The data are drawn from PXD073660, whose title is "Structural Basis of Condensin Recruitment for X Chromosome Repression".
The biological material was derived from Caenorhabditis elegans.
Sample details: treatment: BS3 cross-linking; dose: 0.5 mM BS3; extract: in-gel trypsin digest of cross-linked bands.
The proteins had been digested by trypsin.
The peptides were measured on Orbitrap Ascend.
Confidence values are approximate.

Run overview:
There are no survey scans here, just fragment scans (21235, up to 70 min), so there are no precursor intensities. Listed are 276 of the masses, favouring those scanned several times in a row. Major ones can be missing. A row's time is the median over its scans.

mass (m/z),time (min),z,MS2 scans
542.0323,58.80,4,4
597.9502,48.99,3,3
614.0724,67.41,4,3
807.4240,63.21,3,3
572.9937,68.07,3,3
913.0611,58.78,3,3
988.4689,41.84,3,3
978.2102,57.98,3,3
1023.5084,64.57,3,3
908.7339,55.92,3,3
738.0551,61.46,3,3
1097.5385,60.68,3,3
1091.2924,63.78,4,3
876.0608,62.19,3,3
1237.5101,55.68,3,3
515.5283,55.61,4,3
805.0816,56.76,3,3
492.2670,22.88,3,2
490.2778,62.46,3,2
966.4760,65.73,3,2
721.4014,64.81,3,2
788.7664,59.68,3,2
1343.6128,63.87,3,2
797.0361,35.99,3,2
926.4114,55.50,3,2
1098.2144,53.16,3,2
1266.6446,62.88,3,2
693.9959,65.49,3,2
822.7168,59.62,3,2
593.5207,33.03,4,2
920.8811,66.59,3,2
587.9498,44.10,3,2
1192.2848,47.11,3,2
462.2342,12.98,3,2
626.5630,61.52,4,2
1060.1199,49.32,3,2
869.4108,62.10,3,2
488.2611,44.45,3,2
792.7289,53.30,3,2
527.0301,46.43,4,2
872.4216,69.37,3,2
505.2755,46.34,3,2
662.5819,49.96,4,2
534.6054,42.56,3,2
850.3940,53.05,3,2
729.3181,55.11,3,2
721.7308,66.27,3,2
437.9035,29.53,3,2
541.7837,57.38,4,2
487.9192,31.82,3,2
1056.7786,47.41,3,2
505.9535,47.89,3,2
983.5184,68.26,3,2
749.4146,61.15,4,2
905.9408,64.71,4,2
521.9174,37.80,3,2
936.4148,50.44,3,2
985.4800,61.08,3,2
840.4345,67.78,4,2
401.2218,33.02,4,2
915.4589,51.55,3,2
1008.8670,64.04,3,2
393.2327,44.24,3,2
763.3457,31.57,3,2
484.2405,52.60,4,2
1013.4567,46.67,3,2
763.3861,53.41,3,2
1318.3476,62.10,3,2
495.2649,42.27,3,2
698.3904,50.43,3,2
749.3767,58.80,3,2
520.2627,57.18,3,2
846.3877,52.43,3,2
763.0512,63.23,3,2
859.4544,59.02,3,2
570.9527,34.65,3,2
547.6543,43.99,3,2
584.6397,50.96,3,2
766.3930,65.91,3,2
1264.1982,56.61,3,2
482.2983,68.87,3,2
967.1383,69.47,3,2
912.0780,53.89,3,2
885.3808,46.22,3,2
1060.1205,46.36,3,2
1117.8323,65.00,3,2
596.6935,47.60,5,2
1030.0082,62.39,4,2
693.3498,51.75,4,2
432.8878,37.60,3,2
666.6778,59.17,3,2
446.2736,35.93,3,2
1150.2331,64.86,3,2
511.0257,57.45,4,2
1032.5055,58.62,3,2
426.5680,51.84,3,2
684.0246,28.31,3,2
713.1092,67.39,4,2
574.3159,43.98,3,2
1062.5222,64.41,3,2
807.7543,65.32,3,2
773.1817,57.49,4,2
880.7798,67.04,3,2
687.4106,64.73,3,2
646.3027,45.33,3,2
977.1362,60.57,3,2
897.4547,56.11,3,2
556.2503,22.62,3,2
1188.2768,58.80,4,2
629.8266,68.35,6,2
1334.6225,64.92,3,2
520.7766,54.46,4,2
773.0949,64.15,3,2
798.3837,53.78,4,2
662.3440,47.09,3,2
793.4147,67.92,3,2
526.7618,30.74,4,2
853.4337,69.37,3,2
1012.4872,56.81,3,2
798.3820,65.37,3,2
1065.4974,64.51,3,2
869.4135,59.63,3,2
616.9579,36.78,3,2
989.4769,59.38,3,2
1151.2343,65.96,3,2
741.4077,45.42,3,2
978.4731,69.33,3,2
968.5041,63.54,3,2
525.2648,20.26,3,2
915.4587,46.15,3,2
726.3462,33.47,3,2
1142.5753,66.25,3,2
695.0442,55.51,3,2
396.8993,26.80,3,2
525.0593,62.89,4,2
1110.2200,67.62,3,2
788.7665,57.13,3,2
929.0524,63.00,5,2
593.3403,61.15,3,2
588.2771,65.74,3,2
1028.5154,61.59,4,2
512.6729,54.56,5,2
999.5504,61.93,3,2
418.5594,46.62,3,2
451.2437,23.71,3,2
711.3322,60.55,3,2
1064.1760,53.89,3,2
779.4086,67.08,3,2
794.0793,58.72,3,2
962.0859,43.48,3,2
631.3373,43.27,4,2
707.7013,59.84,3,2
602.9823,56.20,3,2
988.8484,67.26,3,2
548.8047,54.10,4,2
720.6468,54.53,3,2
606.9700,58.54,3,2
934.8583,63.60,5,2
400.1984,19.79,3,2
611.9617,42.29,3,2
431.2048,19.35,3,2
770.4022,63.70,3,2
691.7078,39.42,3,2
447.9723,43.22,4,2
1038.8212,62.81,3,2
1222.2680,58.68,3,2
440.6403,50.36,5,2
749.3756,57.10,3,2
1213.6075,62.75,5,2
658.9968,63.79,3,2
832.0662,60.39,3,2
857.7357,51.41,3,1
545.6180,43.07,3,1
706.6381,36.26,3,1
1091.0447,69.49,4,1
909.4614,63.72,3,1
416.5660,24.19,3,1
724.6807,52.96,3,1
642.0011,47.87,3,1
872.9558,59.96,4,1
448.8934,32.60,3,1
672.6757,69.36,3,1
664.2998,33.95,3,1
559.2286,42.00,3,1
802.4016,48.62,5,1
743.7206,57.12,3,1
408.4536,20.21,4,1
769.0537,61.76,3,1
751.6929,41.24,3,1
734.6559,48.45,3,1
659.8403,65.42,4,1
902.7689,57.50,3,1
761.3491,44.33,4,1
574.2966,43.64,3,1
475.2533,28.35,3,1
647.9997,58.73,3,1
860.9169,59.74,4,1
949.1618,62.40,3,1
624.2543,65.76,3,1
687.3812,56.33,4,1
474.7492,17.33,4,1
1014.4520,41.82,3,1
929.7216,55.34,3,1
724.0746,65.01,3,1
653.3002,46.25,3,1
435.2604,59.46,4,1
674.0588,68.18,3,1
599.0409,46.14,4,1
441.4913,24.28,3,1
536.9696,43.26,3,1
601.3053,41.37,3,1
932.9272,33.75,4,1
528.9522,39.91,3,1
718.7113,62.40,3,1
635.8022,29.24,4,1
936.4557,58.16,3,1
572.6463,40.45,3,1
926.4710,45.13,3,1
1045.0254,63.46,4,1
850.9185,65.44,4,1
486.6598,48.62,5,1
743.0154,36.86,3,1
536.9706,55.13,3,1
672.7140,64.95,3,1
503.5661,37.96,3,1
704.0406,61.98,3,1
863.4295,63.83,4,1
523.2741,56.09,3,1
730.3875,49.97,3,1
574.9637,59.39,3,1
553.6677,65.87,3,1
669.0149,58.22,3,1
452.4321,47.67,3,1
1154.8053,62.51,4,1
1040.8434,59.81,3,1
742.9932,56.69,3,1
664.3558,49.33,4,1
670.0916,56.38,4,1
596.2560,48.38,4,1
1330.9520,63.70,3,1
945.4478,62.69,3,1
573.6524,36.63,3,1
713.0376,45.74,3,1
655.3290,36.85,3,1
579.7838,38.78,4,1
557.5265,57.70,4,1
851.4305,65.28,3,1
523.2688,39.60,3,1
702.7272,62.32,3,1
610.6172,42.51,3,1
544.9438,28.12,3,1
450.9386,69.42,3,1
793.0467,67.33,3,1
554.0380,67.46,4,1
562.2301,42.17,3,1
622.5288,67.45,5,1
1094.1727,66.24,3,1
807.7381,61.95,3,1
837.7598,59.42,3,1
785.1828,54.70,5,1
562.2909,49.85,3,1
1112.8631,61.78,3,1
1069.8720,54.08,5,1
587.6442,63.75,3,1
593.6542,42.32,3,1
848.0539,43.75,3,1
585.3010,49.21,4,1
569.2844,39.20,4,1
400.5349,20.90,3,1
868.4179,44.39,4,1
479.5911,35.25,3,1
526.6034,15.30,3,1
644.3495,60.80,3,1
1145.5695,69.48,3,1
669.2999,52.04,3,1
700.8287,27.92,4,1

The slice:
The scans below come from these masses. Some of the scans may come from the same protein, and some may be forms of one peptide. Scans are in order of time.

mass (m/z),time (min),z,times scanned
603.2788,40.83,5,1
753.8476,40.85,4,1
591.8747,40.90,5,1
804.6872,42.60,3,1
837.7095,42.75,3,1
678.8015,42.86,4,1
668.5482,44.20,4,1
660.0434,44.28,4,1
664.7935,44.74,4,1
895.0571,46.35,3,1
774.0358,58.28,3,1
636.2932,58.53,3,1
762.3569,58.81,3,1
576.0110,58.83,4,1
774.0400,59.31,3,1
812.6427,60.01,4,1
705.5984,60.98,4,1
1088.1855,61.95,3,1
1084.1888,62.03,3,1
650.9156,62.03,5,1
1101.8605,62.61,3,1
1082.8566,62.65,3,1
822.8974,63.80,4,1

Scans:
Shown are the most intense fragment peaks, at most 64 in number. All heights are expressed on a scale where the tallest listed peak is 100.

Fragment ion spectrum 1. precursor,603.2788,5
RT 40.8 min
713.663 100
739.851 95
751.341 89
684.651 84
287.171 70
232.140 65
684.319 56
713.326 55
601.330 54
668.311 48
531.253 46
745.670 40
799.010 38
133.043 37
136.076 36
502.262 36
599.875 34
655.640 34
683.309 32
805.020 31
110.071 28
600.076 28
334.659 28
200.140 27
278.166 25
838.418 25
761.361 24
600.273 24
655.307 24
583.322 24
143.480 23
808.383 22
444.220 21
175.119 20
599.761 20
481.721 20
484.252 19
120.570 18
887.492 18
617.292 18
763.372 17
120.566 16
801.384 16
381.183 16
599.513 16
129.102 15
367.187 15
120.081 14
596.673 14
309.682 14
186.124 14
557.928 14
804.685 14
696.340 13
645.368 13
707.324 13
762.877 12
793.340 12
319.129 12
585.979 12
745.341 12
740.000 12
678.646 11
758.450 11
Assigned peaks: {"110.071": "imm H", "120.081": "imm F", "133.043": "imm C(cam)", "136.076": "imm Y", "175.119": "y1", "186.124": "KG internal", "232.140": "y2", "287.171": "TKG internal", "334.659": "y6++", "381.183": "b7++", "444.220": "y4", "481.721": "b9++", "484.252": "b5-H2O", "502.262": "b5", "531.253": "y5", "583.322": "b6-H2O", "599.875": "precursor-NH3^5", "600.076": "precursor-NH3^5 13C", "600.273": "precursor-NH3^5 13C2", "601.330": "b6", "617.292": "y16+++", "655.307": "y17+++", "655.640": "y17+++ 13C", "668.311": "y6", "684.319": "y18+++", "684.651": "y18+++ 13C", "696.340": "y12++", "713.326": "y19+++", "713.663": "y19+++ 13C", "739.851": "y13++", "751.341": "y20+++", "761.361": "b7", "804.685": "y21+++", "805.020": "y21+++ 13C", "808.383": "y14++", "838.418": "y8"}
Putative peptide: (+57.02)-ATKGSVC(+57.02)NSSNSFHSLNYYGIHSPDGR [0.65]; or ATK(+57.02)GSVC(+57.02)NSSNSFHSLNYYGIHSPDGR [0.10]; or other [0.25]

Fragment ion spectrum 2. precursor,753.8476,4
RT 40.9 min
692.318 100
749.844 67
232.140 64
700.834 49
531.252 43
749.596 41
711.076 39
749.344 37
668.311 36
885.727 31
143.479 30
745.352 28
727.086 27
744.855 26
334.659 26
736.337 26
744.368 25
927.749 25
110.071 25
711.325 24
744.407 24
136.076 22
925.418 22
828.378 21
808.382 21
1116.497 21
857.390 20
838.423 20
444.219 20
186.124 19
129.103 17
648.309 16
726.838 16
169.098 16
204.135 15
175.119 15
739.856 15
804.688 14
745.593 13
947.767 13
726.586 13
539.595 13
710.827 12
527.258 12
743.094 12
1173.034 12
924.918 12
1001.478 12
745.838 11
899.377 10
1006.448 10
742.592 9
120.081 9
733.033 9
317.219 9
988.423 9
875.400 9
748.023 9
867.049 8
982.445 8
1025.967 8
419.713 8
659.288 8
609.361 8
Assigned peaks: {"110.071": "imm H", "120.081": "imm F", "136.076": "imm Y", "175.119": "y1", "232.140": "y2", "334.659": "y6++", "419.713": "y8++", "444.219": "y4", "531.252": "y5", "668.311": "y6", "710.827": "y25++++", "711.076": "y25++++ 13C", "711.325": "y25++++ 13C2", "739.856": "y13++", "749.344": "precursor-H2O++++", "749.596": "precursor-NH3++++", "749.844": "precursor-NH3++++ 13C", "804.688": "y21+++", "808.382": "y14++", "838.423": "y8", "857.390": "b8-H2O", "875.400": "b8", "885.727": "y24+++", "924.918": "b17++", "925.418": "b17++ 13C", "927.749": "b25+++", "982.445": "y17++", "1001.478": "y9", "1006.448": "b18++", "1025.967": "y18++", "1116.497": "b20++", "1173.034": "b21++"}
Putative peptide: ATK(+57.02)GSVC(+57.02)NSSNSFHSLNYYGIHSPDGR [0.45]; or (+57.02)-ATKGSVC(+57.02)NSSNSFHSLNYYGIHSPDGR [0.15]; or other [0.40]

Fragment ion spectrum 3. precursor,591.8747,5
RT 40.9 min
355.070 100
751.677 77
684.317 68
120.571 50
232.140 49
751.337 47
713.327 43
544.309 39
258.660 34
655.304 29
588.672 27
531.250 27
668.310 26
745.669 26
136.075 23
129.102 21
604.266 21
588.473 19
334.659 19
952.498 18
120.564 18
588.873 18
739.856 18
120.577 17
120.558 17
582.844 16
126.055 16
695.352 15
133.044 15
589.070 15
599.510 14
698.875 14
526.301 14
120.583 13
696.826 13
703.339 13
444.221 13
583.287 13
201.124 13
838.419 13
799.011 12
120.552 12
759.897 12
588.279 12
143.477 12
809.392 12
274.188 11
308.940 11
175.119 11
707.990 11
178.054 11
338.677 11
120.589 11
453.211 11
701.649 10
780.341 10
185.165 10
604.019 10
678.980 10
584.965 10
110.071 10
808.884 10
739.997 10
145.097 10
Assigned peaks: {"110.071": "imm H", "133.044": "imm C(cam)", "136.075": "imm Y", "145.097": "a2", "175.119": "y1", "232.140": "y2", "334.659": "y6++", "444.221": "y4", "453.211": "b9++", "526.301": "b6-H2O", "531.250": "y5", "544.309": "b6", "588.279": "y15+++", "588.473": "precursor-NH3^5", "588.672": "precursor-NH3^5 13C", "588.873": "precursor-NH3^5 13C2", "589.070": "precursor-NH3^5 13C3", "655.304": "y17+++", "668.310": "y6", "684.317": "y18+++", "713.327": "y19+++", "739.856": "y13++", "751.337": "y20+++", "751.677": "y20+++ 13C", "838.419": "y8"}
Putative peptide: ATKGSVC(+57.02)NSSNSFHSLNYYGIHSPDGR [0.99]

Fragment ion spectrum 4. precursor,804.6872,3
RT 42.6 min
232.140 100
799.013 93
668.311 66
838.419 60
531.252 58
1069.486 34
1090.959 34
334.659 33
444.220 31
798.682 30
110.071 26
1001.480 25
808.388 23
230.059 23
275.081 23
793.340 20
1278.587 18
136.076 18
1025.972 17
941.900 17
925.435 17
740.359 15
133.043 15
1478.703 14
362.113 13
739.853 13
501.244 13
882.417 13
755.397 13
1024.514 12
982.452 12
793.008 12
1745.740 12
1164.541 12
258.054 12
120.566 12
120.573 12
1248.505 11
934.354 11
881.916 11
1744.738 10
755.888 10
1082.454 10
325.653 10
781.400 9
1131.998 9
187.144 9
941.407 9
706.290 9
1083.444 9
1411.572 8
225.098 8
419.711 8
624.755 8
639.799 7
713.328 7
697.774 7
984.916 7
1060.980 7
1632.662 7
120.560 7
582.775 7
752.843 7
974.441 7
Relative to scan 3, this peptide measures about 543.30 Da lighter. Shared peaks include scan 3's y2, y4, y5, y6, y6++, y8, y13++ and y19+++.
Assigned peaks: {"110.071": "imm H", "133.043": "a1", "136.076": "imm Y", "225.098": "HS internal", "232.140": "y2", "258.054": "b2-NH3", "275.081": "b2", "325.653": "y6-H2O++", "334.659": "y6++", "362.113": "b3", "419.711": "y8++", "444.220": "y4", "501.244": "y9++", "531.252": "y5", "582.775": "y10++", "624.755": "b11++", "639.799": "y11++", "668.311": "y6", "697.774": "b12-NH3++", "706.290": "b12++", "713.328": "y19+++", "739.853": "y13++", "740.359": "y13++ 13C", "781.400": "y7", "798.682": "precursor-H2O+++", "799.013": "precursor-NH3+++", "808.388": "y14++", "838.419": "y8", "881.916": "y15++", "882.417": "y15++ 13C", "925.435": "y16++", "934.354": "b8", "941.407": "b16++", "982.452": "y17++", "984.916": "b17++", "1001.480": "y9", "1025.972": "y18++", "1060.980": "y19-NH3++", "1069.486": "y19++", "1082.454": "b19-NH3++", "1090.959": "b19++", "1164.541": "y10", "1248.505": "b11", "1278.587": "y11", "1411.572": "b12", "1478.703": "y13", "1744.738": "b15", "1745.740": "b15 13C"}
Putative peptide: C(+57.02)NSSNSFHSLNYYGIHSPDGR [0.99]

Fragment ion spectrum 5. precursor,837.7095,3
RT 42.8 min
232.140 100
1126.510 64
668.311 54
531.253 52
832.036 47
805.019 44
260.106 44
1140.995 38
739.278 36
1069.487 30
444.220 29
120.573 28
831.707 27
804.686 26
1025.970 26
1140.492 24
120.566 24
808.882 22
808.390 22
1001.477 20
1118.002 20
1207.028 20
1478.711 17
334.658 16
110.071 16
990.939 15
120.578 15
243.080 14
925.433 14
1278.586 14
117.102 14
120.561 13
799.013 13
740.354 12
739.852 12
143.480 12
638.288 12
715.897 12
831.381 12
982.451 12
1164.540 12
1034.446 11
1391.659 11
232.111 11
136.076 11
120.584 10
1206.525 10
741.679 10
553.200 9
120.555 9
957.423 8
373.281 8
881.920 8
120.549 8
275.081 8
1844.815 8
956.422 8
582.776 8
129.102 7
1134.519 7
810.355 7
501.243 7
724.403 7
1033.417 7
Against scan 4, this peptide measures about 99.07 Da heavier. The peaks in common include scan 4's y13, y13++, y14++, y15++, y16++, y17++, y18++ and y19++. Moved by the same mass, divided by the ion's charge: that scan's b8 to 1033.417 (b9 here), b16++ to 990.939 (b17++ here), b17++ to 1034.446 (b18++ here), b19++ to 1140.492 (b20++ here).
Assigned peaks: {"110.071": "imm H", "136.076": "imm Y", "232.111": "a2", "232.140": "y2", "260.106": "b2", "275.081": "C(+57.02)N internal", "334.658": "y6++", "444.220": "y4", "501.243": "y9++", "531.253": "y5", "582.776": "y10++", "668.311": "y6", "739.852": "y13++", "740.354": "y13++ 13C", "804.686": "y21+++", "805.019": "y21+++ 13C", "808.390": "y14++", "831.707": "precursor-H2O+++", "832.036": "precursor-NH3+++", "881.920": "y15++", "925.433": "y16++", "982.451": "y17++", "990.939": "b17++", "1001.477": "y9", "1025.970": "y18++", "1033.417": "b9", "1034.446": "b18++", "1069.487": "y19++", "1118.002": "y20-NH3++", "1126.510": "y20++", "1140.492": "b20++", "1140.995": "b20++ 13C", "1164.540": "y10", "1206.525": "y21++", "1207.028": "y21++ 13C", "1278.586": "y11", "1391.659": "y12", "1478.711": "y13"}
Putative peptide: VC(+57.02)NSSNSFHSLNYYGIHSPDGR [0.99]

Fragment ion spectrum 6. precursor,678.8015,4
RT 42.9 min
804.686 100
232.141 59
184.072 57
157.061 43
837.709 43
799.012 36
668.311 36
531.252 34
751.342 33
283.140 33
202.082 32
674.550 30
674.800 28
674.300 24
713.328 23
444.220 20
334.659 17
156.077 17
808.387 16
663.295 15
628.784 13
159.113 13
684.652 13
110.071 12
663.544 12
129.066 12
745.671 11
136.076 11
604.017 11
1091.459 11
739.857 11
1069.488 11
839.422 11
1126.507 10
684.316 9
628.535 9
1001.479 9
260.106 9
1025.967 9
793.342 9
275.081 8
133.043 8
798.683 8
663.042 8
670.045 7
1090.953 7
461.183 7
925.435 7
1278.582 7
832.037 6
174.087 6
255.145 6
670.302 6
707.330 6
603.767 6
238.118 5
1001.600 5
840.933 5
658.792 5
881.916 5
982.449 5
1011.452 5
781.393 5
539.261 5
Against scan 5, the neutral mass is about 201.07 Da heavier. Shared peaks include that scan's y14++, y15++, y16++, y17++, y18++, y19++, y20++ and y21+++. Shifted by that mass: that scan's b2 to 461.183 (b4 here).
Assigned peaks: {"110.071": "imm H", "133.043": "imm C(cam)", "136.076": "imm Y", "174.087": "y3++", "184.072": "b2-H2O", "202.082": "b2", "232.141": "y2", "260.106": "VC(+57.02) internal", "275.081": "C(+57.02)N internal", "283.140": "b3-H2O", "334.659": "y6++", "444.220": "y4", "461.183": "b4", "531.252": "y5", "539.261": "y14+++", "603.767": "y21++++", "604.017": "y21++++ 13C", "628.535": "y22++++", "628.784": "y22++++ 13C", "668.311": "y6", "674.300": "precursor-H2O++++", "674.550": "precursor-NH3++++", "674.800": "precursor-NH3++++ 13C", "684.316": "y18+++", "684.652": "y18+++ 13C", "713.328": "y19+++", "739.857": "y13++", "751.342": "y20+++", "781.393": "y7", "804.686": "y21+++", "808.387": "y14++", "837.709": "y22+++", "881.916": "y15++", "925.435": "y16++", "982.449": "y17++", "1001.479": "y9", "1025.967": "y18++", "1069.488": "y19++", "1126.507": "y20++", "1278.582": "y11"}
Putative peptide: (+57.02)-GSVC(+57.02)NSSNSFHSLNYYGIHSPDGR [0.70]; or other [0.30]

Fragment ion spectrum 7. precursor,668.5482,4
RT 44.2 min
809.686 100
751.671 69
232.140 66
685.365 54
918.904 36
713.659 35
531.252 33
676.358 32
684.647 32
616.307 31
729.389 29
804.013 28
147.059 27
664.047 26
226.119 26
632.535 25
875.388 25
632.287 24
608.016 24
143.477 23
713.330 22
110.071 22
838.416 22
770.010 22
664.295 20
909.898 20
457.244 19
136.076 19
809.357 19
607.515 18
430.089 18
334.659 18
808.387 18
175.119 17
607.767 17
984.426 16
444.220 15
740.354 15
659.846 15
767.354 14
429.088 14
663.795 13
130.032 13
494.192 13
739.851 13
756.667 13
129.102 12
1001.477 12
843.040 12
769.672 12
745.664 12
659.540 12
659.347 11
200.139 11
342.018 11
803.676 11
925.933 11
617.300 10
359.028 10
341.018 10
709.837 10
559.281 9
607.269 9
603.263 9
Assigned peaks: no ion series assigned
Putative peptide: unassigned

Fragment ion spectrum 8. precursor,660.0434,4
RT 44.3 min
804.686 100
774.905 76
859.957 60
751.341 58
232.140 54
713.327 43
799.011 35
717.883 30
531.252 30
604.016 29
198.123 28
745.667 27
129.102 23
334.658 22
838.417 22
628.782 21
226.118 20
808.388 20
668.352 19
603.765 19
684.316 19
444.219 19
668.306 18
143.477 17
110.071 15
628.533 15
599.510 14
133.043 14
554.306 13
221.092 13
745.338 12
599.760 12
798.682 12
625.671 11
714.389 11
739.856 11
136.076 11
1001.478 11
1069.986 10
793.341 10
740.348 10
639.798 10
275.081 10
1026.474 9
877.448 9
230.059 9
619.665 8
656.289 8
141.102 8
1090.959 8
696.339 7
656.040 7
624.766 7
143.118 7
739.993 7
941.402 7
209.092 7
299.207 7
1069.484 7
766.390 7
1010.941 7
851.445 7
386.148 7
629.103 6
Against scan 5, this peptide measures about 126.04 Da heavier. Shared peaks include scan 5's y5, y6, y6++, y9, y13++, y14++, y19++ and y21+++. Moved by the same mass: that scan's b2 to 386.148 (b4 here).
Assigned peaks: {"110.071": "imm H", "133.043": "imm C(cam)", "136.076": "imm Y", "198.123": "a3", "221.092": "YG internal", "226.118": "b3", "232.140": "y2", "275.081": "C(+57.02)N internal", "334.658": "y6++", "386.148": "b4", "444.219": "y4", "531.252": "y5", "603.765": "y21++++", "604.016": "y21++++ 13C", "628.533": "y22++++", "628.782": "y22++++ 13C", "639.798": "y11++", "668.306": "y6", "684.316": "y18+++", "696.339": "y12++", "713.327": "y19+++", "739.856": "y13++", "751.341": "y20+++", "804.686": "y21+++", "808.388": "y14++", "838.417": "y8", "1001.478": "y9", "1069.484": "y19++", "1069.986": "y19++ 13C"}
Putative peptide: GS(-18.01)VC(+57.02)NSSNSFHSLNYYGIHSPDGR [0.70]; or GSVC(+57.02)NSS(-18.01)NSFHSLNYYGIHSPDGR [0.05]; or GSVC(+57.02)NSSNS(-18.01)FHSLNYYGIHSPDGR [0.05]; or GSVC(+57.02)NS(-18.01)SNSFHSLNYYGIHSPDGR [0.05]; or other [0.15]

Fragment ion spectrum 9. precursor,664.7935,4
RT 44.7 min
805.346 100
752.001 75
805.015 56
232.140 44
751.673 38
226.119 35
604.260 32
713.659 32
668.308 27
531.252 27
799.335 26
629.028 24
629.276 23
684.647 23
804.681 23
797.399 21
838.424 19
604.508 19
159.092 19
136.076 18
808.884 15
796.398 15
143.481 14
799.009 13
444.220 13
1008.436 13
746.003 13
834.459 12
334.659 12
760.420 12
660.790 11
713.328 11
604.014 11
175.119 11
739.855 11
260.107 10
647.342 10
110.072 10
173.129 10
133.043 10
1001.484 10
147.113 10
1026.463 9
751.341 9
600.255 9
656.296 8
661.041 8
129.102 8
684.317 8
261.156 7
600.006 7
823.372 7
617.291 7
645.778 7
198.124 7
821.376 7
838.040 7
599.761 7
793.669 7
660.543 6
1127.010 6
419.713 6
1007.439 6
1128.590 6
Relative to scan 5, the neutral mass is about 145.04 Da heavier. The peaks in common include scan 5's y2, y4, y5, y6, y6++, y9 and y13++.
Assigned peaks: {"110.072": "imm H", "133.043": "imm C(cam)", "136.076": "imm Y", "175.119": "y1", "226.119": "b3-H2O", "232.140": "y2", "334.659": "y6++", "419.713": "y8++", "444.220": "y4", "531.252": "y5", "604.014": "y21++++", "617.291": "y16+++", "660.543": "precursor-NH3++++", "660.790": "precursor-NH3++++ 13C", "661.041": "precursor-NH3++++ 13C2", "668.308": "y6", "684.647": "y18+++", "713.659": "y19+++", "739.855": "y13++", "751.673": "y20+++", "752.001": "y20+++ 13C", "805.015": "y21+++", "805.346": "y21+++ 13C", "838.040": "y22+++", "838.424": "y8", "1001.484": "y9", "1026.463": "y18++", "1127.010": "y20++"}
Putative peptide: GSVC(+57.02)NSSN(+0.98)SFHSLNYYGIHSPDGR [0.60]; or GSVC(+57.02)NSSNSFHSLN(+0.98)YYGIHSPDGR [0.20]; or GSVC(+57.02)N(+0.98)SSNSFHSLNYYGIHSPDGR [0.10]

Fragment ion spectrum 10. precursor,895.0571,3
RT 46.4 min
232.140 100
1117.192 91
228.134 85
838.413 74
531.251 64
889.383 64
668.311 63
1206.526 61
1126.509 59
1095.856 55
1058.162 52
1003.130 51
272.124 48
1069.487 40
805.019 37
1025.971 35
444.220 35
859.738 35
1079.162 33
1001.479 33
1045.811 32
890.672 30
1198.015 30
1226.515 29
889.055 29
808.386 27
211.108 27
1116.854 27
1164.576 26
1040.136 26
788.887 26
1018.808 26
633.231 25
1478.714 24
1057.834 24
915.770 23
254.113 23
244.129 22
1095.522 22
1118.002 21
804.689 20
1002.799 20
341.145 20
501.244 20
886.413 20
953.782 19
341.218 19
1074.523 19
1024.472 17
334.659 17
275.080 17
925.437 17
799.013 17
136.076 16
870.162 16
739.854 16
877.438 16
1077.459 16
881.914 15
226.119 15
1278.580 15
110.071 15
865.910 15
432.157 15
Relative to scan 5, the neutral mass is about 172.04 Da heavier. The peaks in common include that scan's y14++, y15++, y16++, y18++, y19++, y20++, y21++ and y21+++. Shifted by that mass, divided by the ion's charge: scan 5's b2 to 432.157 (b4 here), b20++ to 1226.515 (b22++ here).
Assigned peaks: {"110.071": "imm H", "136.076": "imm Y", "228.134": "LN internal", "232.140": "y2", "244.129": "a3", "254.113": "b3-H2O", "272.124": "b3", "275.080": "C(+57.02)N internal", "334.659": "y6++", "432.157": "b4", "444.220": "y4", "501.244": "y9++", "531.251": "y5", "633.231": "b6", "668.311": "y6", "739.854": "y13++", "804.689": "y21+++", "805.019": "y21+++ 13C", "808.386": "y14++", "838.413": "y8", "881.914": "y15++", "889.055": "precursor-H2O+++", "889.383": "precursor-NH3+++", "925.437": "y16++", "1001.479": "y9", "1025.971": "y18++", "1069.487": "y19++", "1118.002": "y20-NH3++", "1126.509": "y20++", "1198.015": "y21-NH3++", "1206.526": "y21++", "1226.515": "b22++", "1278.580": "y11", "1478.714": "y13"}
Putative peptide: (+27.99)-GSVC(+57.02)NSSNSFHSLNYYGIHSPDGR [0.55]; or GS(+27.99)VC(+57.02)NSSNSFHSLNYYGIHSPDGR [0.30]; or other [0.15]

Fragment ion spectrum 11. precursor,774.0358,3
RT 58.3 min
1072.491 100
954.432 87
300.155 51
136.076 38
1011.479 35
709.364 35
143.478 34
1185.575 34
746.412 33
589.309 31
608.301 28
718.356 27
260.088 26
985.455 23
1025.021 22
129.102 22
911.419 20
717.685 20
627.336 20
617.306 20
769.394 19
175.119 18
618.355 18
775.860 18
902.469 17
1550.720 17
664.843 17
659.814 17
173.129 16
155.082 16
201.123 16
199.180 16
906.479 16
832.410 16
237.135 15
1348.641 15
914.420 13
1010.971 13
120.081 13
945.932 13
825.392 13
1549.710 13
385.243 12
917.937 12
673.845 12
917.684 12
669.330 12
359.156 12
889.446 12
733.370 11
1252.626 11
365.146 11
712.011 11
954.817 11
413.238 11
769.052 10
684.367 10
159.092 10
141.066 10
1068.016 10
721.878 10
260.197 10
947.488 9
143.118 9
Assigned peaks: {"129.102": "y1-H2O", "136.076": "imm Y", "260.197": "y2", "300.155": "b3", "359.156": "SD(+57.02)V internal", "365.146": "SNY internal", "385.243": "a4", "413.238": "b4", "684.367": "y6", "712.011": "y19+++", "914.420": "y8", "954.432": "y17++", "985.455": "y9", "1010.971": "y18++", "1072.491": "y10", "1185.575": "y11", "1348.641": "y12", "1549.710": "y14", "1550.720": "y14 13C"}
Putative peptide: ADLLSD(+57.02)VSNYISADDTAHDLK [0.70]; or other [0.30]

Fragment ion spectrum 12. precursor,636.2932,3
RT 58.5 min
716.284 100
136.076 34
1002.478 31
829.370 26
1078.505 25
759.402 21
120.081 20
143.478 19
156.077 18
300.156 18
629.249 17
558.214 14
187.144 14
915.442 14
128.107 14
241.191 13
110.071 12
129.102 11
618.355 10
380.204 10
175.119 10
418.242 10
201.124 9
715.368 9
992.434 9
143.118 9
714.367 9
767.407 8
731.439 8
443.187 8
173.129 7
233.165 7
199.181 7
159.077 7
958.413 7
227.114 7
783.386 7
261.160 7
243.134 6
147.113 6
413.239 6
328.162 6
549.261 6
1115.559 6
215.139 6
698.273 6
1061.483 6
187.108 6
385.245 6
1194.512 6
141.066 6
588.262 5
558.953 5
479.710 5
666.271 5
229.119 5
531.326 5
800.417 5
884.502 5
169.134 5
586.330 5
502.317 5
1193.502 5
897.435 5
Assigned peaks: {"110.071": "imm H", "136.076": "imm Y", "156.077": "y1", "159.077": "a2", "173.129": "LS-CO internal", "187.108": "VS internal", "201.124": "LS internal", "227.114": "y2", "229.119": "DL internal", "300.156": "b3", "328.162": "y3", "385.245": "a4", "413.239": "b4", "443.187": "y4", "558.214": "y5", "629.249": "y6", "698.273": "y7-H2O", "714.367": "b7", "716.284": "y7", "783.386": "b8-H2O", "829.370": "y8", "897.435": "b9-H2O", "915.442": "b9", "992.434": "y9", "1061.483": "b10-NH3", "1078.505": "b10", "1193.502": "y11", "1194.512": "y11 13C"}
Putative peptide: ADLLSDVSNYISADDTAH [0.99]

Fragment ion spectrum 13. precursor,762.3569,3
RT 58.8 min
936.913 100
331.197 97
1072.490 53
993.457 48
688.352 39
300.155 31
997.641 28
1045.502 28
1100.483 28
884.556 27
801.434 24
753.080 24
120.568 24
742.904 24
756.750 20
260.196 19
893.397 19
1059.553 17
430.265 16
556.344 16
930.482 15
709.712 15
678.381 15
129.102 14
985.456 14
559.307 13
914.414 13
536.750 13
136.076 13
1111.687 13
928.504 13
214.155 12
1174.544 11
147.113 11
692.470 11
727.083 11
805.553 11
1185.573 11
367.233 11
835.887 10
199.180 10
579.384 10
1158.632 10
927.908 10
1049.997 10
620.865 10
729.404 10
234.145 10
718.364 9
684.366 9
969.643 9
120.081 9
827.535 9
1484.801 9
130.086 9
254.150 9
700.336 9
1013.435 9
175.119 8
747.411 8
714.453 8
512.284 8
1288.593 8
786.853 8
Assigned peaks: {"129.102": "y1-H2O", "130.086": "y1-NH3", "136.076": "imm Y", "147.113": "y1", "260.196": "y2", "300.155": "b3", "512.284": "y4", "536.750": "y10++", "684.366": "y6", "700.336": "y19+++", "893.397": "y16++", "914.414": "y8", "927.908": "y17-H2O++", "936.913": "y17++", "985.456": "y9", "993.457": "y18++", "1013.435": "b19++", "1049.997": "y19++", "1072.490": "y10", "1100.483": "b10", "1185.573": "y11"}
Putative peptide: ADLLSDVSNYISADDTAHDLK with a sodium ion in place of a proton (+21.982 Da); the site is not settled [0.90]

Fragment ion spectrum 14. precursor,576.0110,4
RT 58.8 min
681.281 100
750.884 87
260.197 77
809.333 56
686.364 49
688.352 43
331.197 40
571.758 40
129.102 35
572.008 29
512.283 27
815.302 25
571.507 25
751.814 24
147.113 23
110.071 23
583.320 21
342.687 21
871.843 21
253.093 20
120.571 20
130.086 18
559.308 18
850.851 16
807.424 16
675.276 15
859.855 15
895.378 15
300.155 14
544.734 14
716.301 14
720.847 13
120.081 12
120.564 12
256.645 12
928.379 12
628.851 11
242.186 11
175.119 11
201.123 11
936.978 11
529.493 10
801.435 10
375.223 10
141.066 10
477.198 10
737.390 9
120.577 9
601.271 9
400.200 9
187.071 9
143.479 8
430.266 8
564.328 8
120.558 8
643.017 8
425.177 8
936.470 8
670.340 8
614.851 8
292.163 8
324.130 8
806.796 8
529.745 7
Relative to scan 13, this peptide measures about 15.97 Da heavier. Shared peaks include that scan's b3, y1, y2 and y4.
Assigned peaks: {"110.071": "imm H", "129.102": "y1-H2O", "130.086": "y1-NH3", "147.113": "y1", "187.071": "b2", "242.186": "y2-H2O", "256.645": "y4++", "260.197": "y2", "292.163": "y5++", "300.155": "b3", "324.130": "AHD internal", "342.687": "y6++", "375.223": "y3", "400.200": "y7++", "425.177": "DTAH internal", "512.283": "y4", "529.493": "y19++++", "529.745": "y19++++ 13C", "571.507": "precursor-H2O++++", "571.758": "precursor-NH3++++", "572.008": "precursor-NH3++++ 13C", "583.320": "y5"}
Putative peptide: ADLLSDVSNYISADDTAHDLK + a potassium ion in place of a proton (+37.956 Da) (site open) [0.90]

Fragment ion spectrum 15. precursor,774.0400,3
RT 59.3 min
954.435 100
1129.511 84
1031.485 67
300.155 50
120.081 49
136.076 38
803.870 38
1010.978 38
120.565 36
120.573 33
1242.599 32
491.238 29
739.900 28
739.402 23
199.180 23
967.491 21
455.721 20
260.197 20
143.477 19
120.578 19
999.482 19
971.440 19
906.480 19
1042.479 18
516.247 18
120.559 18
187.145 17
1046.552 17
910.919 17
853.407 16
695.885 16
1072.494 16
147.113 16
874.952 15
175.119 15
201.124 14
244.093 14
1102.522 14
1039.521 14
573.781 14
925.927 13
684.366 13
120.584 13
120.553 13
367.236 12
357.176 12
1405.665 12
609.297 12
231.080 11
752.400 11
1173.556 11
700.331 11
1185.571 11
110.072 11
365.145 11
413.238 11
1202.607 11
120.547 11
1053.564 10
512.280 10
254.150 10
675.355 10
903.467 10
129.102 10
Assigned peaks: {"110.072": "imm H", "129.102": "y1-H2O", "136.076": "imm Y", "147.113": "y1", "201.124": "LS internal", "244.093": "AD(+57.02) internal", "260.197": "y2", "300.155": "b3", "365.145": "SNY internal", "413.238": "b4", "512.280": "y4", "684.366": "y6", "803.870": "y14++", "853.407": "y15++", "910.919": "y16++", "954.435": "y17++", "971.440": "y8", "1010.978": "y18++", "1042.479": "y9", "1129.511": "y10", "1242.599": "y11", "1405.665": "y12"}
Putative peptide: ADLLSDVSNYISAD(+57.02)DTAHDLK [0.35]; or ADLLSDVSNYISADD(+57.02)TAHDLK [0.35]; or other [0.30]

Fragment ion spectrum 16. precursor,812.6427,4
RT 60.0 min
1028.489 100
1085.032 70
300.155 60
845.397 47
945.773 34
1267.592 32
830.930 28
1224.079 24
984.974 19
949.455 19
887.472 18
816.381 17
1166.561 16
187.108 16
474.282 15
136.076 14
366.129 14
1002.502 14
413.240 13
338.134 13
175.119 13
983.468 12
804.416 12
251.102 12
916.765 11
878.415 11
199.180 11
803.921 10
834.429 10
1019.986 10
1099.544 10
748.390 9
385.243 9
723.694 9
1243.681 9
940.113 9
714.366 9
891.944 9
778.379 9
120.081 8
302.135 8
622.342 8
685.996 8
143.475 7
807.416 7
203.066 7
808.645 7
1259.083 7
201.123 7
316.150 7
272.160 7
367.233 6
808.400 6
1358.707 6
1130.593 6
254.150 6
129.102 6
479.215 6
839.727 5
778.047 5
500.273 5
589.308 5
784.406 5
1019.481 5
Compared with scan 12, this peptide measures about 1340.68 Da heavier. The peaks in common include scan 12's b3, b4 and b7.
Assigned peaks: {"136.076": "imm Y", "175.119": "y1", "187.108": "VS internal", "201.123": "LS internal", "203.066": "SD internal", "272.160": "a3", "300.155": "b3", "302.135": "SDV internal", "316.150": "LSD internal", "366.129": "SN(+0.98)Y internal", "385.243": "a4", "413.240": "b4", "474.282": "y3", "479.215": "SN(+0.98)YI internal", "500.273": "b5", "589.308": "y4", "622.342": "y10++", "685.996": "y18+++", "714.366": "b7", "723.694": "y19+++", "748.390": "y12++", "778.047": "y20+++", "778.379": "y20+++ 13C", "816.381": "y21+++", "834.429": "y14++", "845.397": "y22+++", "878.415": "y23+++", "887.472": "y7", "891.944": "y15++", "916.765": "y24+++", "945.773": "y25+++", "949.455": "y16++", "983.468": "y26+++", "984.974": "y17++", "1002.502": "y8", "1019.481": "y18-H2O++", "1019.986": "y18-H2O++ 13C", "1028.489": "y18++", "1085.032": "y19++", "1130.593": "y9", "1166.561": "y20++", "1224.079": "y21++", "1243.681": "y10", "1259.083": "y22-NH3++", "1267.592": "y22++", "1358.707": "y11"}
Putative peptide: ADLLSDVSN(+0.98)YISADDTAHDLKDANIDWLR [0.90]; or ADLLSDVSNYISADDTAHDLKDANIDWLR with an M+1 precursor [0.05]

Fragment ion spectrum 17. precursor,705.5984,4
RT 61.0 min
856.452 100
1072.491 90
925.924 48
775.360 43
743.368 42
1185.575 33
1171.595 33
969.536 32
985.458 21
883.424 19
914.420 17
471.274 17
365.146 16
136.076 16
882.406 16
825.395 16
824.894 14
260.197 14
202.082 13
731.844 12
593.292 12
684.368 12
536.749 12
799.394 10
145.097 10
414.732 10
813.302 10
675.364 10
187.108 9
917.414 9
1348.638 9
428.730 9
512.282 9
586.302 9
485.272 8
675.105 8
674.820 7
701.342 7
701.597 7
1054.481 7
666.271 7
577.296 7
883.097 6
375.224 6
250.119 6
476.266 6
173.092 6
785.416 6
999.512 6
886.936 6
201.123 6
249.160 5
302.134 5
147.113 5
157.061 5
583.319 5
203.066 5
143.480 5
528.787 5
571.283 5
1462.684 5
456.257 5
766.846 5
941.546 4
Compared with scan 14, this peptide measures about 518.35 Da heavier. Recurring here: that scan's y1, y2, y3, y4 and y5.
Assigned peaks: {"136.076": "imm Y", "145.097": "a2", "147.113": "y1", "173.092": "b2", "187.108": "VS internal", "201.123": "LS internal", "202.082": "SN internal", "203.066": "SD internal", "260.197": "y2", "302.134": "SDV internal", "365.146": "SNY internal", "375.224": "y3", "428.730": "b8++", "456.257": "DLRA internal", "476.266": "b9-H2O++", "485.272": "b9++", "512.282": "y4", "528.787": "b10++", "536.749": "y10++", "577.296": "b11-H2O++", "583.319": "y5", "586.302": "b11++", "593.292": "y11++", "674.820": "y12++", "684.368": "y6", "701.342": "precursor-NH3++++", "701.597": "precursor-NH3++++ 13C", "731.844": "y13++", "743.368": "b7", "766.846": "y14-NH3++", "775.360": "y14++", "799.394": "y7", "824.894": "y15++", "825.395": "y15++ 13C", "856.452": "b8", "882.406": "y16++", "883.097": "y24+++", "883.424": "y24+++ 13C", "914.420": "y8", "917.414": "y17-NH3++", "925.924": "y17++", "941.546": "a9", "969.536": "b9", "985.458": "y9", "1054.481": "y10-H2O", "1072.491": "y10", "1171.595": "b11", "1185.575": "y11", "1348.638": "y12", "1462.684": "y13"}
Putative peptide: ATDLRADLLSDVSNYISADDTAHDLK [0.99]

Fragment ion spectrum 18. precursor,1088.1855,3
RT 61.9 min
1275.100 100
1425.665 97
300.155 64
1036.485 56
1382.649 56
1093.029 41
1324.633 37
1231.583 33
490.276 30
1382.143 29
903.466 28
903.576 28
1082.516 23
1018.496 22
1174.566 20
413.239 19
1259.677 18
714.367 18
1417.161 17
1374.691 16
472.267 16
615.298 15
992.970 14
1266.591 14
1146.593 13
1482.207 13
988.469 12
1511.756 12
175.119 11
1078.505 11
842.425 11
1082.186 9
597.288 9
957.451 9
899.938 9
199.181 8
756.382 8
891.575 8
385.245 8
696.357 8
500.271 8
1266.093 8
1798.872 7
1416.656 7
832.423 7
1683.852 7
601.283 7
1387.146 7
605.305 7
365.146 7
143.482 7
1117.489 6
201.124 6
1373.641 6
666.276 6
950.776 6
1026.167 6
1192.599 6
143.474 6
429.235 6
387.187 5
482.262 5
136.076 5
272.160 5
Relative to scan 16, this peptide measures about 14.99 Da heavier. Recurring here: scan 16's b3, b4, b5, b7 and y1. Shifted by that mass, divided by the ion's charge: that scan's y21++ to 1231.583, y22++ to 1275.100, y26+++ to 988.469.
Assigned peaks: {"136.076": "imm Y", "175.119": "y1", "201.124": "LS internal", "272.160": "a3", "300.155": "b3", "365.146": "SNY internal", "385.245": "a4", "387.187": "ISAD internal", "413.239": "b4", "429.235": "DLLS internal", "472.267": "y3-H2O", "482.262": "b5-H2O", "490.276": "y3", "500.271": "b5", "597.288": "b6-H2O", "605.305": "y4", "615.298": "b6", "696.357": "b7-H2O", "714.367": "b7", "756.382": "y12++", "832.423": "y6", "842.425": "y14++", "899.938": "y15++", "903.466": "y7", "957.451": "y16++", "988.469": "y26+++", "992.970": "y17++", "1018.496": "y8", "1026.167": "y27+++", "1036.485": "y18++", "1078.505": "b10", "1082.186": "precursor-H2O+++", "1082.516": "precursor-NH3+++", "1093.029": "y19++", "1146.593": "y9", "1174.566": "y20++", "1231.583": "y21++", "1259.677": "y10", "1266.093": "y22-H2O++", "1266.591": "y22-NH3++", "1275.100": "y22++", "1324.633": "y23++", "1373.641": "y24-NH3++", "1374.691": "y11", "1382.143": "y24++", "1382.649": "y24++ 13C", "1387.146": "b26++", "1416.656": "y25-H2O++", "1417.161": "y25-NH3++", "1425.665": "y25++", "1482.207": "y26++", "1511.756": "y12", "1683.852": "y14", "1798.872": "y15"}
Putative peptide: ADLLSDVSNYISADDTAHDLKDANIDW(+15.99)LR [0.75]; or other [0.25]

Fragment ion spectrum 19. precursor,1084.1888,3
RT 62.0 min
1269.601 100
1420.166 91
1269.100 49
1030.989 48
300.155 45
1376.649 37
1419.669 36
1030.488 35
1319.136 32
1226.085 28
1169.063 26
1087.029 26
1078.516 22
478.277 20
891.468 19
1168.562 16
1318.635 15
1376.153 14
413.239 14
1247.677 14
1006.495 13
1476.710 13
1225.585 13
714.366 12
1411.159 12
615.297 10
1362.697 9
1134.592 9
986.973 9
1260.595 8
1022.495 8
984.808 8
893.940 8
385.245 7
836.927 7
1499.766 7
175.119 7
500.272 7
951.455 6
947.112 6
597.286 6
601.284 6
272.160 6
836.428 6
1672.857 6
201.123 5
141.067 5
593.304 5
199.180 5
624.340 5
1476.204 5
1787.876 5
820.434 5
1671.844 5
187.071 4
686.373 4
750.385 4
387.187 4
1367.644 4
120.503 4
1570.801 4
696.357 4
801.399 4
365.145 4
Compared with scan 16, the neutral mass is about 3.00 Da heavier. Recurring here: scan 16's b3, b4, b5, b7 and y1. Moved by the same mass, divided by the ion's charge: scan 16's y21++ to 1225.585, y22++ to 1269.100.
Assigned peaks: {"175.119": "y1", "187.071": "b2", "201.123": "LS internal", "272.160": "a3", "300.155": "b3", "365.145": "SNY internal", "385.245": "a4", "387.187": "ISAD internal", "413.239": "b4", "478.277": "y3", "500.272": "b5", "593.304": "y4", "597.286": "b6-H2O", "615.297": "b6", "624.340": "y10++", "686.373": "a7", "696.357": "b7-H2O", "714.366": "b7", "750.385": "y12++", "801.399": "b8", "820.434": "y6", "836.428": "y14++", "836.927": "y14++ 13C", "891.468": "y7", "893.940": "y15++", "951.455": "y16++", "986.973": "y17++", "1006.495": "y8", "1030.488": "y18++", "1030.989": "y18++ 13C", "1087.029": "y19++", "1134.592": "y9", "1168.562": "y20++", "1169.063": "y20++ 13C", "1225.585": "y21++", "1226.085": "y21++ 13C", "1247.677": "y10", "1269.100": "y22++", "1269.601": "y22++ 13C", "1318.635": "y23++", "1319.136": "y23++ 13C", "1362.697": "y11", "1367.644": "y24-NH3++", "1376.153": "y24++", "1376.649": "y24++ 13C", "1411.159": "y25-NH3++", "1419.669": "y25++", "1420.166": "y25++ 13C", "1476.204": "y26++", "1476.710": "y26++ 13C", "1499.766": "y12", "1570.801": "y13", "1671.844": "y14", "1672.857": "y14 13C"}
Putative peptide: ADLLSDVSNYISADDTAHDLKDANIDW(+3.99)LR [0.85]; or other [0.15]

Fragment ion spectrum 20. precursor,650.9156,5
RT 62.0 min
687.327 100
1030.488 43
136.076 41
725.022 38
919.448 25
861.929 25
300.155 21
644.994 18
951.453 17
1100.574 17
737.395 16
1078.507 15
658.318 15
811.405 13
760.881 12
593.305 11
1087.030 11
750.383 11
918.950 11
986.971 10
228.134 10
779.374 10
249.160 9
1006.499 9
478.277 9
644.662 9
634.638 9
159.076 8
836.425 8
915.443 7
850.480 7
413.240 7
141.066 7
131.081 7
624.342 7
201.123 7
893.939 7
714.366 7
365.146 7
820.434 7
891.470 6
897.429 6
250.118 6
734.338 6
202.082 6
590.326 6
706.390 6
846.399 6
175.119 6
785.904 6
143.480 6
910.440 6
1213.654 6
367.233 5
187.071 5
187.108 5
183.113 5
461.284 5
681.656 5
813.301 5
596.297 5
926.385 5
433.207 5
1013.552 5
The same neutral mass as scan 19, in a different charge state and at about the same time. Shared peaks include scan 19's y10++, y12++, y14++, y15++, y16++, y17++, y18++ and y19++.
Assigned peaks: {"136.076": "imm Y", "159.076": "a2", "175.119": "y1", "183.113": "LS-H2O internal", "187.071": "b2", "187.108": "VS internal", "201.123": "LS internal", "202.082": "SN internal", "228.134": "NI internal", "300.155": "b3", "365.146": "SNY internal", "413.240": "b4", "478.277": "y3", "593.305": "y4", "596.297": "y15+++", "624.342": "y10++", "634.638": "y16+++", "658.318": "y17+++", "687.327": "y18+++", "706.390": "y5", "714.366": "b7", "725.022": "y19+++", "750.383": "y12++", "779.374": "y20+++", "785.904": "y13++", "820.434": "y6", "836.425": "y14++", "846.399": "y22+++", "891.470": "y7", "893.939": "y15++", "897.429": "b9-H2O", "915.443": "b9", "951.453": "y16++", "986.971": "y17++", "1006.499": "y8", "1030.488": "y18++", "1078.507": "b10", "1087.030": "y19++"}
Putative peptide: ADLLSDVSNYISADDTAHDLKDANIDW(+3.99)LR [0.85]; or other [0.15]

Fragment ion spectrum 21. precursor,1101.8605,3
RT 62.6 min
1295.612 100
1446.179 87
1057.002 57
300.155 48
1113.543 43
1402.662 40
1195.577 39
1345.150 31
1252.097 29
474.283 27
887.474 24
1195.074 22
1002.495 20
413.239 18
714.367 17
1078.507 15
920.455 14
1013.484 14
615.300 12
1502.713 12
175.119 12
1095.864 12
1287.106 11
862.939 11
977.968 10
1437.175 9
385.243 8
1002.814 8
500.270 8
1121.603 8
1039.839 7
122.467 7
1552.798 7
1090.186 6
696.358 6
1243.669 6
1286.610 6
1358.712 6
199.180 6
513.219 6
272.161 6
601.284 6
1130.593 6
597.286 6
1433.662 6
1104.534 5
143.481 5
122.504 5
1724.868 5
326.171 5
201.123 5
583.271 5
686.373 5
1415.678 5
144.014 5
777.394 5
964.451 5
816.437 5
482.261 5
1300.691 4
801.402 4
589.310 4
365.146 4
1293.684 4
Compared with scan 19, this peptide measures about 53.02 Da heavier. Recurring here: scan 19's b3, b4, b5, b6, b7, b8 and y1. Shifted by that mass, divided by the ion's charge: scan 19's y12 to 1552.798, y14 to 1724.868, y14++ to 862.939, y15++ to 920.455, y16++ to 977.968.
Assigned peaks: {"175.119": "y1", "201.123": "LS internal", "272.161": "a3", "300.155": "b3", "365.146": "SNY internal", "385.243": "a4", "413.239": "b4", "474.283": "y3", "482.261": "b5-H2O", "500.270": "b5", "589.310": "y4", "597.286": "b6-H2O", "615.300": "b6", "686.373": "a7", "696.358": "b7-H2O", "714.367": "b7", "801.402": "b8", "816.437": "y6", "862.939": "y14++", "887.474": "y7", "920.455": "y15++", "977.968": "y16++", "1002.495": "y8", "1013.484": "y17++", "1039.839": "y27+++", "1057.002": "y18++", "1078.507": "b10", "1095.864": "precursor-H2O+++", "1104.534": "y19-H2O++", "1113.543": "y19++", "1130.593": "y9", "1195.074": "y20++", "1195.577": "y20++ 13C", "1243.669": "y10", "1252.097": "y21++", "1286.610": "y22-H2O++", "1287.106": "y22-NH3++", "1295.612": "y22++", "1345.150": "y23++", "1358.712": "y11", "1402.662": "y24++", "1437.175": "y25-H2O++", "1446.179": "y25++", "1502.713": "y26++", "1552.798": "y12", "1724.868": "y14"}
Putative peptide: ADLLSDVSNYISADDTAH(+57.02)DLKDANIDWLR [0.85]; or other [0.15]

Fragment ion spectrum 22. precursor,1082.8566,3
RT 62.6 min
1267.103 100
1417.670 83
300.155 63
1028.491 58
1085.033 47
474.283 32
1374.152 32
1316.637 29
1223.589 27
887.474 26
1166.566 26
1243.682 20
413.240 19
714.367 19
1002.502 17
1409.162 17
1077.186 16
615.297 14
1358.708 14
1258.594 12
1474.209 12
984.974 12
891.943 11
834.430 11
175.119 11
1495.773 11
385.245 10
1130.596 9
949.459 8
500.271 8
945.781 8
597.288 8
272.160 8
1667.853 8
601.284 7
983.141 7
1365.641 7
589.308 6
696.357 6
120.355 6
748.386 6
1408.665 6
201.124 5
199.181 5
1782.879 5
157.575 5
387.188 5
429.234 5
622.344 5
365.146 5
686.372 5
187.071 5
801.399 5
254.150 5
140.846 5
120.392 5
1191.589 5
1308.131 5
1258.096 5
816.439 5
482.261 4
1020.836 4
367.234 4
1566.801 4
Compared with scan 21, the neutral mass is about 57.01 Da lighter. Recurring here: scan 21's y3, y4, y6, y7, y8, y9, y10 and y11. Shifted by that mass, divided by the ion's charge: scan 21's y12 to 1495.773, y14 to 1667.853, y14++ to 834.430, y15++ to 891.943, y16++ to 949.459.
Assigned peaks: {"175.119": "y1", "187.071": "b2", "201.124": "LS internal", "272.160": "a3", "300.155": "b3", "365.146": "SNY internal", "385.245": "a4", "387.188": "ISAD internal", "413.240": "b4", "429.234": "DLLS internal", "474.283": "y3", "482.261": "b5-H2O", "500.271": "b5", "589.308": "y4", "597.288": "b6-H2O", "615.297": "b6", "622.344": "y10++", "686.372": "a7", "696.357": "b7-H2O", "714.367": "b7", "748.386": "y12++", "801.399": "b8", "816.439": "y6", "834.430": "y14++", "887.474": "y7", "891.943": "y15++", "949.459": "y16++", "983.141": "y26+++", "984.974": "y17++", "1002.502": "y8", "1020.836": "y27+++", "1028.491": "y18++", "1077.186": "precursor-NH3+++", "1085.033": "y19++", "1130.596": "y9", "1166.566": "y20++", "1191.589": "b11", "1223.589": "y21++", "1243.682": "y10", "1258.096": "y22-H2O++", "1258.594": "y22-NH3++", "1267.103": "y22++", "1308.131": "y23-NH3++", "1316.637": "y23++", "1358.708": "y11", "1365.641": "y24-NH3++", "1374.152": "y24++", "1408.665": "y25-H2O++", "1409.162": "y25-NH3++", "1417.670": "y25++", "1474.209": "y26++", "1495.773": "y12", "1566.801": "y13", "1667.853": "y14", "1782.879": "y15"}
Putative peptide: ADLLSDVSNYISADDTAHDLKDANIDWLR [0.99]

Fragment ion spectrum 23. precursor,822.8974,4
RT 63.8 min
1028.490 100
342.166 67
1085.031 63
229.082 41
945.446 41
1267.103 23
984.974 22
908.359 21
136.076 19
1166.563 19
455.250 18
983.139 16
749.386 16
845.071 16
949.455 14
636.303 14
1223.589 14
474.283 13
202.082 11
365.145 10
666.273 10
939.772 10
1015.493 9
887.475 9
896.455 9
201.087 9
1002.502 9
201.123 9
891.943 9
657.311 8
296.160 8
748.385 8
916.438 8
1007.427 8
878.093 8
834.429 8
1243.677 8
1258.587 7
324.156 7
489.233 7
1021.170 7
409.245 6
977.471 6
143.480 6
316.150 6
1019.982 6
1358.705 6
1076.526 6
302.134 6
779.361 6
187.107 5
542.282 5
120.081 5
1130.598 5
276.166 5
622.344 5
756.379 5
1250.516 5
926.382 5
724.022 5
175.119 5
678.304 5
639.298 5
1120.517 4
Against scan 21, this peptide measures about 15.00 Da lighter. Recurring here: that scan's y1, y3, y7, y8, y9, y10 and y11.
Assigned peaks: {"136.076": "imm Y", "175.119": "y1", "187.107": "VS internal", "201.087": "a2", "201.123": "LS internal", "202.082": "SN internal", "229.082": "b2", "302.134": "SDV internal", "316.150": "LSD internal", "324.156": "b3-H2O", "342.166": "b3", "365.145": "SNY internal", "455.250": "b4", "474.283": "y3", "542.282": "b5", "622.344": "y10++", "639.298": "b6-H2O", "657.311": "b6", "748.385": "y12++", "756.379": "b7", "834.429": "y14++", "845.071": "y22+++", "878.093": "y23+++", "887.475": "y7", "891.943": "y15++", "916.438": "y24+++", "945.446": "y25+++", "949.455": "y16++", "983.139": "y26+++", "984.974": "y17++", "1002.502": "y8", "1019.982": "y18-NH3++", "1028.490": "y18++", "1076.526": "y19-NH3++", "1085.031": "y19++", "1120.517": "b10", "1130.598": "y9", "1166.563": "y20++", "1223.589": "y21++", "1243.677": "y10", "1258.587": "y22-NH3++", "1267.103": "y22++", "1358.705": "y11"}
Putative peptide: (+42.01)-ADLLSDVSNYISADDTAHDLKDANIDWLR [0.85]; or other [0.15]

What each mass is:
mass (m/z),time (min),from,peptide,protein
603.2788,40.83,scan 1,(+57.02)-ATKGSVC(+57.02)NSSNSFHSLNYYGIHSPDGR (uncertain),"dpy-26, if the peptide is right"
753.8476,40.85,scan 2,ATK(+57.02)GSVC(+57.02)NSSNSFHSLNYYGIHSPDGR (only a guess),"dpy-26, if the peptide is right"
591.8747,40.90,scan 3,ATKGSVC(+57.02)NSSNSFHSLNYYGIHSPDGR,dpy-26
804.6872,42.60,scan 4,C(+57.02)NSSNSFHSLNYYGIHSPDGR,dpy-26
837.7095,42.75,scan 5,VC(+57.02)NSSNSFHSLNYYGIHSPDGR,dpy-26
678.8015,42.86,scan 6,(+57.02)-GSVC(+57.02)NSSNSFHSLNYYGIHSPDGR (uncertain),"dpy-26, if the peptide is right"
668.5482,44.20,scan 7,unknown,-
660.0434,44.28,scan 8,GS(-18.01)VC(+57.02)NSSNSFHSLNYYGIHSPDGR (site uncertain),dpy-26
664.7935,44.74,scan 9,GSVC(+57.02)NSSN(+0.98)SFHSLNYYGIHSPDGR (site uncertain),dpy-26
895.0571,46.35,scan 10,(+27.99)-GSVC(+57.02)NSSNSFHSLNYYGIHSPDGR (site uncertain),dpy-26
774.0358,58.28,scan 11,ADLLSD(+57.02)VSNYISADDTAHDLK (uncertain),"dpy-26, if the peptide is right"
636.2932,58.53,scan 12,ADLLSDVSNYISADDTAH,dpy-26
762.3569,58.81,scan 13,"ADLLSDVSNYISADDTAHDLK plus a sodium ion in place of a proton (+21.982 Da), site not determined",dpy-26
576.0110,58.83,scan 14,ADLLSDVSNYISADDTAHDLK with a potassium ion in place of a proton (+37.956 Da) (unlocalised),dpy-26
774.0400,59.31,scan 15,ADLLSDVSNYISAD(+57.02)DTAHDLK (only a guess),"dpy-26, if the peptide is right"
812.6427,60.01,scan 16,ADLLSDVSN(+0.98)YISADDTAHDLKDANIDWLR,dpy-26
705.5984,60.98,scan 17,ATDLRADLLSDVSNYISADDTAHDLK,dpy-26
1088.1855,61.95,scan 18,ADLLSDVSNYISADDTAHDLKDANIDW(+15.99)LR (uncertain),"dpy-26, if the peptide is right"
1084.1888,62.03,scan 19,ADLLSDVSNYISADDTAHDLKDANIDW(+3.99)LR,dpy-26
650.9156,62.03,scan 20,ADLLSDVSNYISADDTAHDLKDANIDW(+3.99)LR,dpy-26
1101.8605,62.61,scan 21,ADLLSDVSNYISADDTAH(+57.02)DLKDANIDWLR,dpy-26
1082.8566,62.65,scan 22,ADLLSDVSNYISADDTAHDLKDANIDWLR,dpy-26
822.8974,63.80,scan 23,(+42.01)-ADLLSDVSNYISADDTAHDLKDANIDWLR,dpy-26

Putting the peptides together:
- Scans 3, 4, 5, 8, 9, 10, 12, 13, 14, 16, 17, 19, 20, 21, 22 and 23: 8 peptides of Condensin complex subunit dpy-26 (dpy-26, G5EGE9). These scans cover residues 230-263 and 271-297 of its 1263 residues. Scans 1, 2, 6, 11, 15 and 18 may belong here too.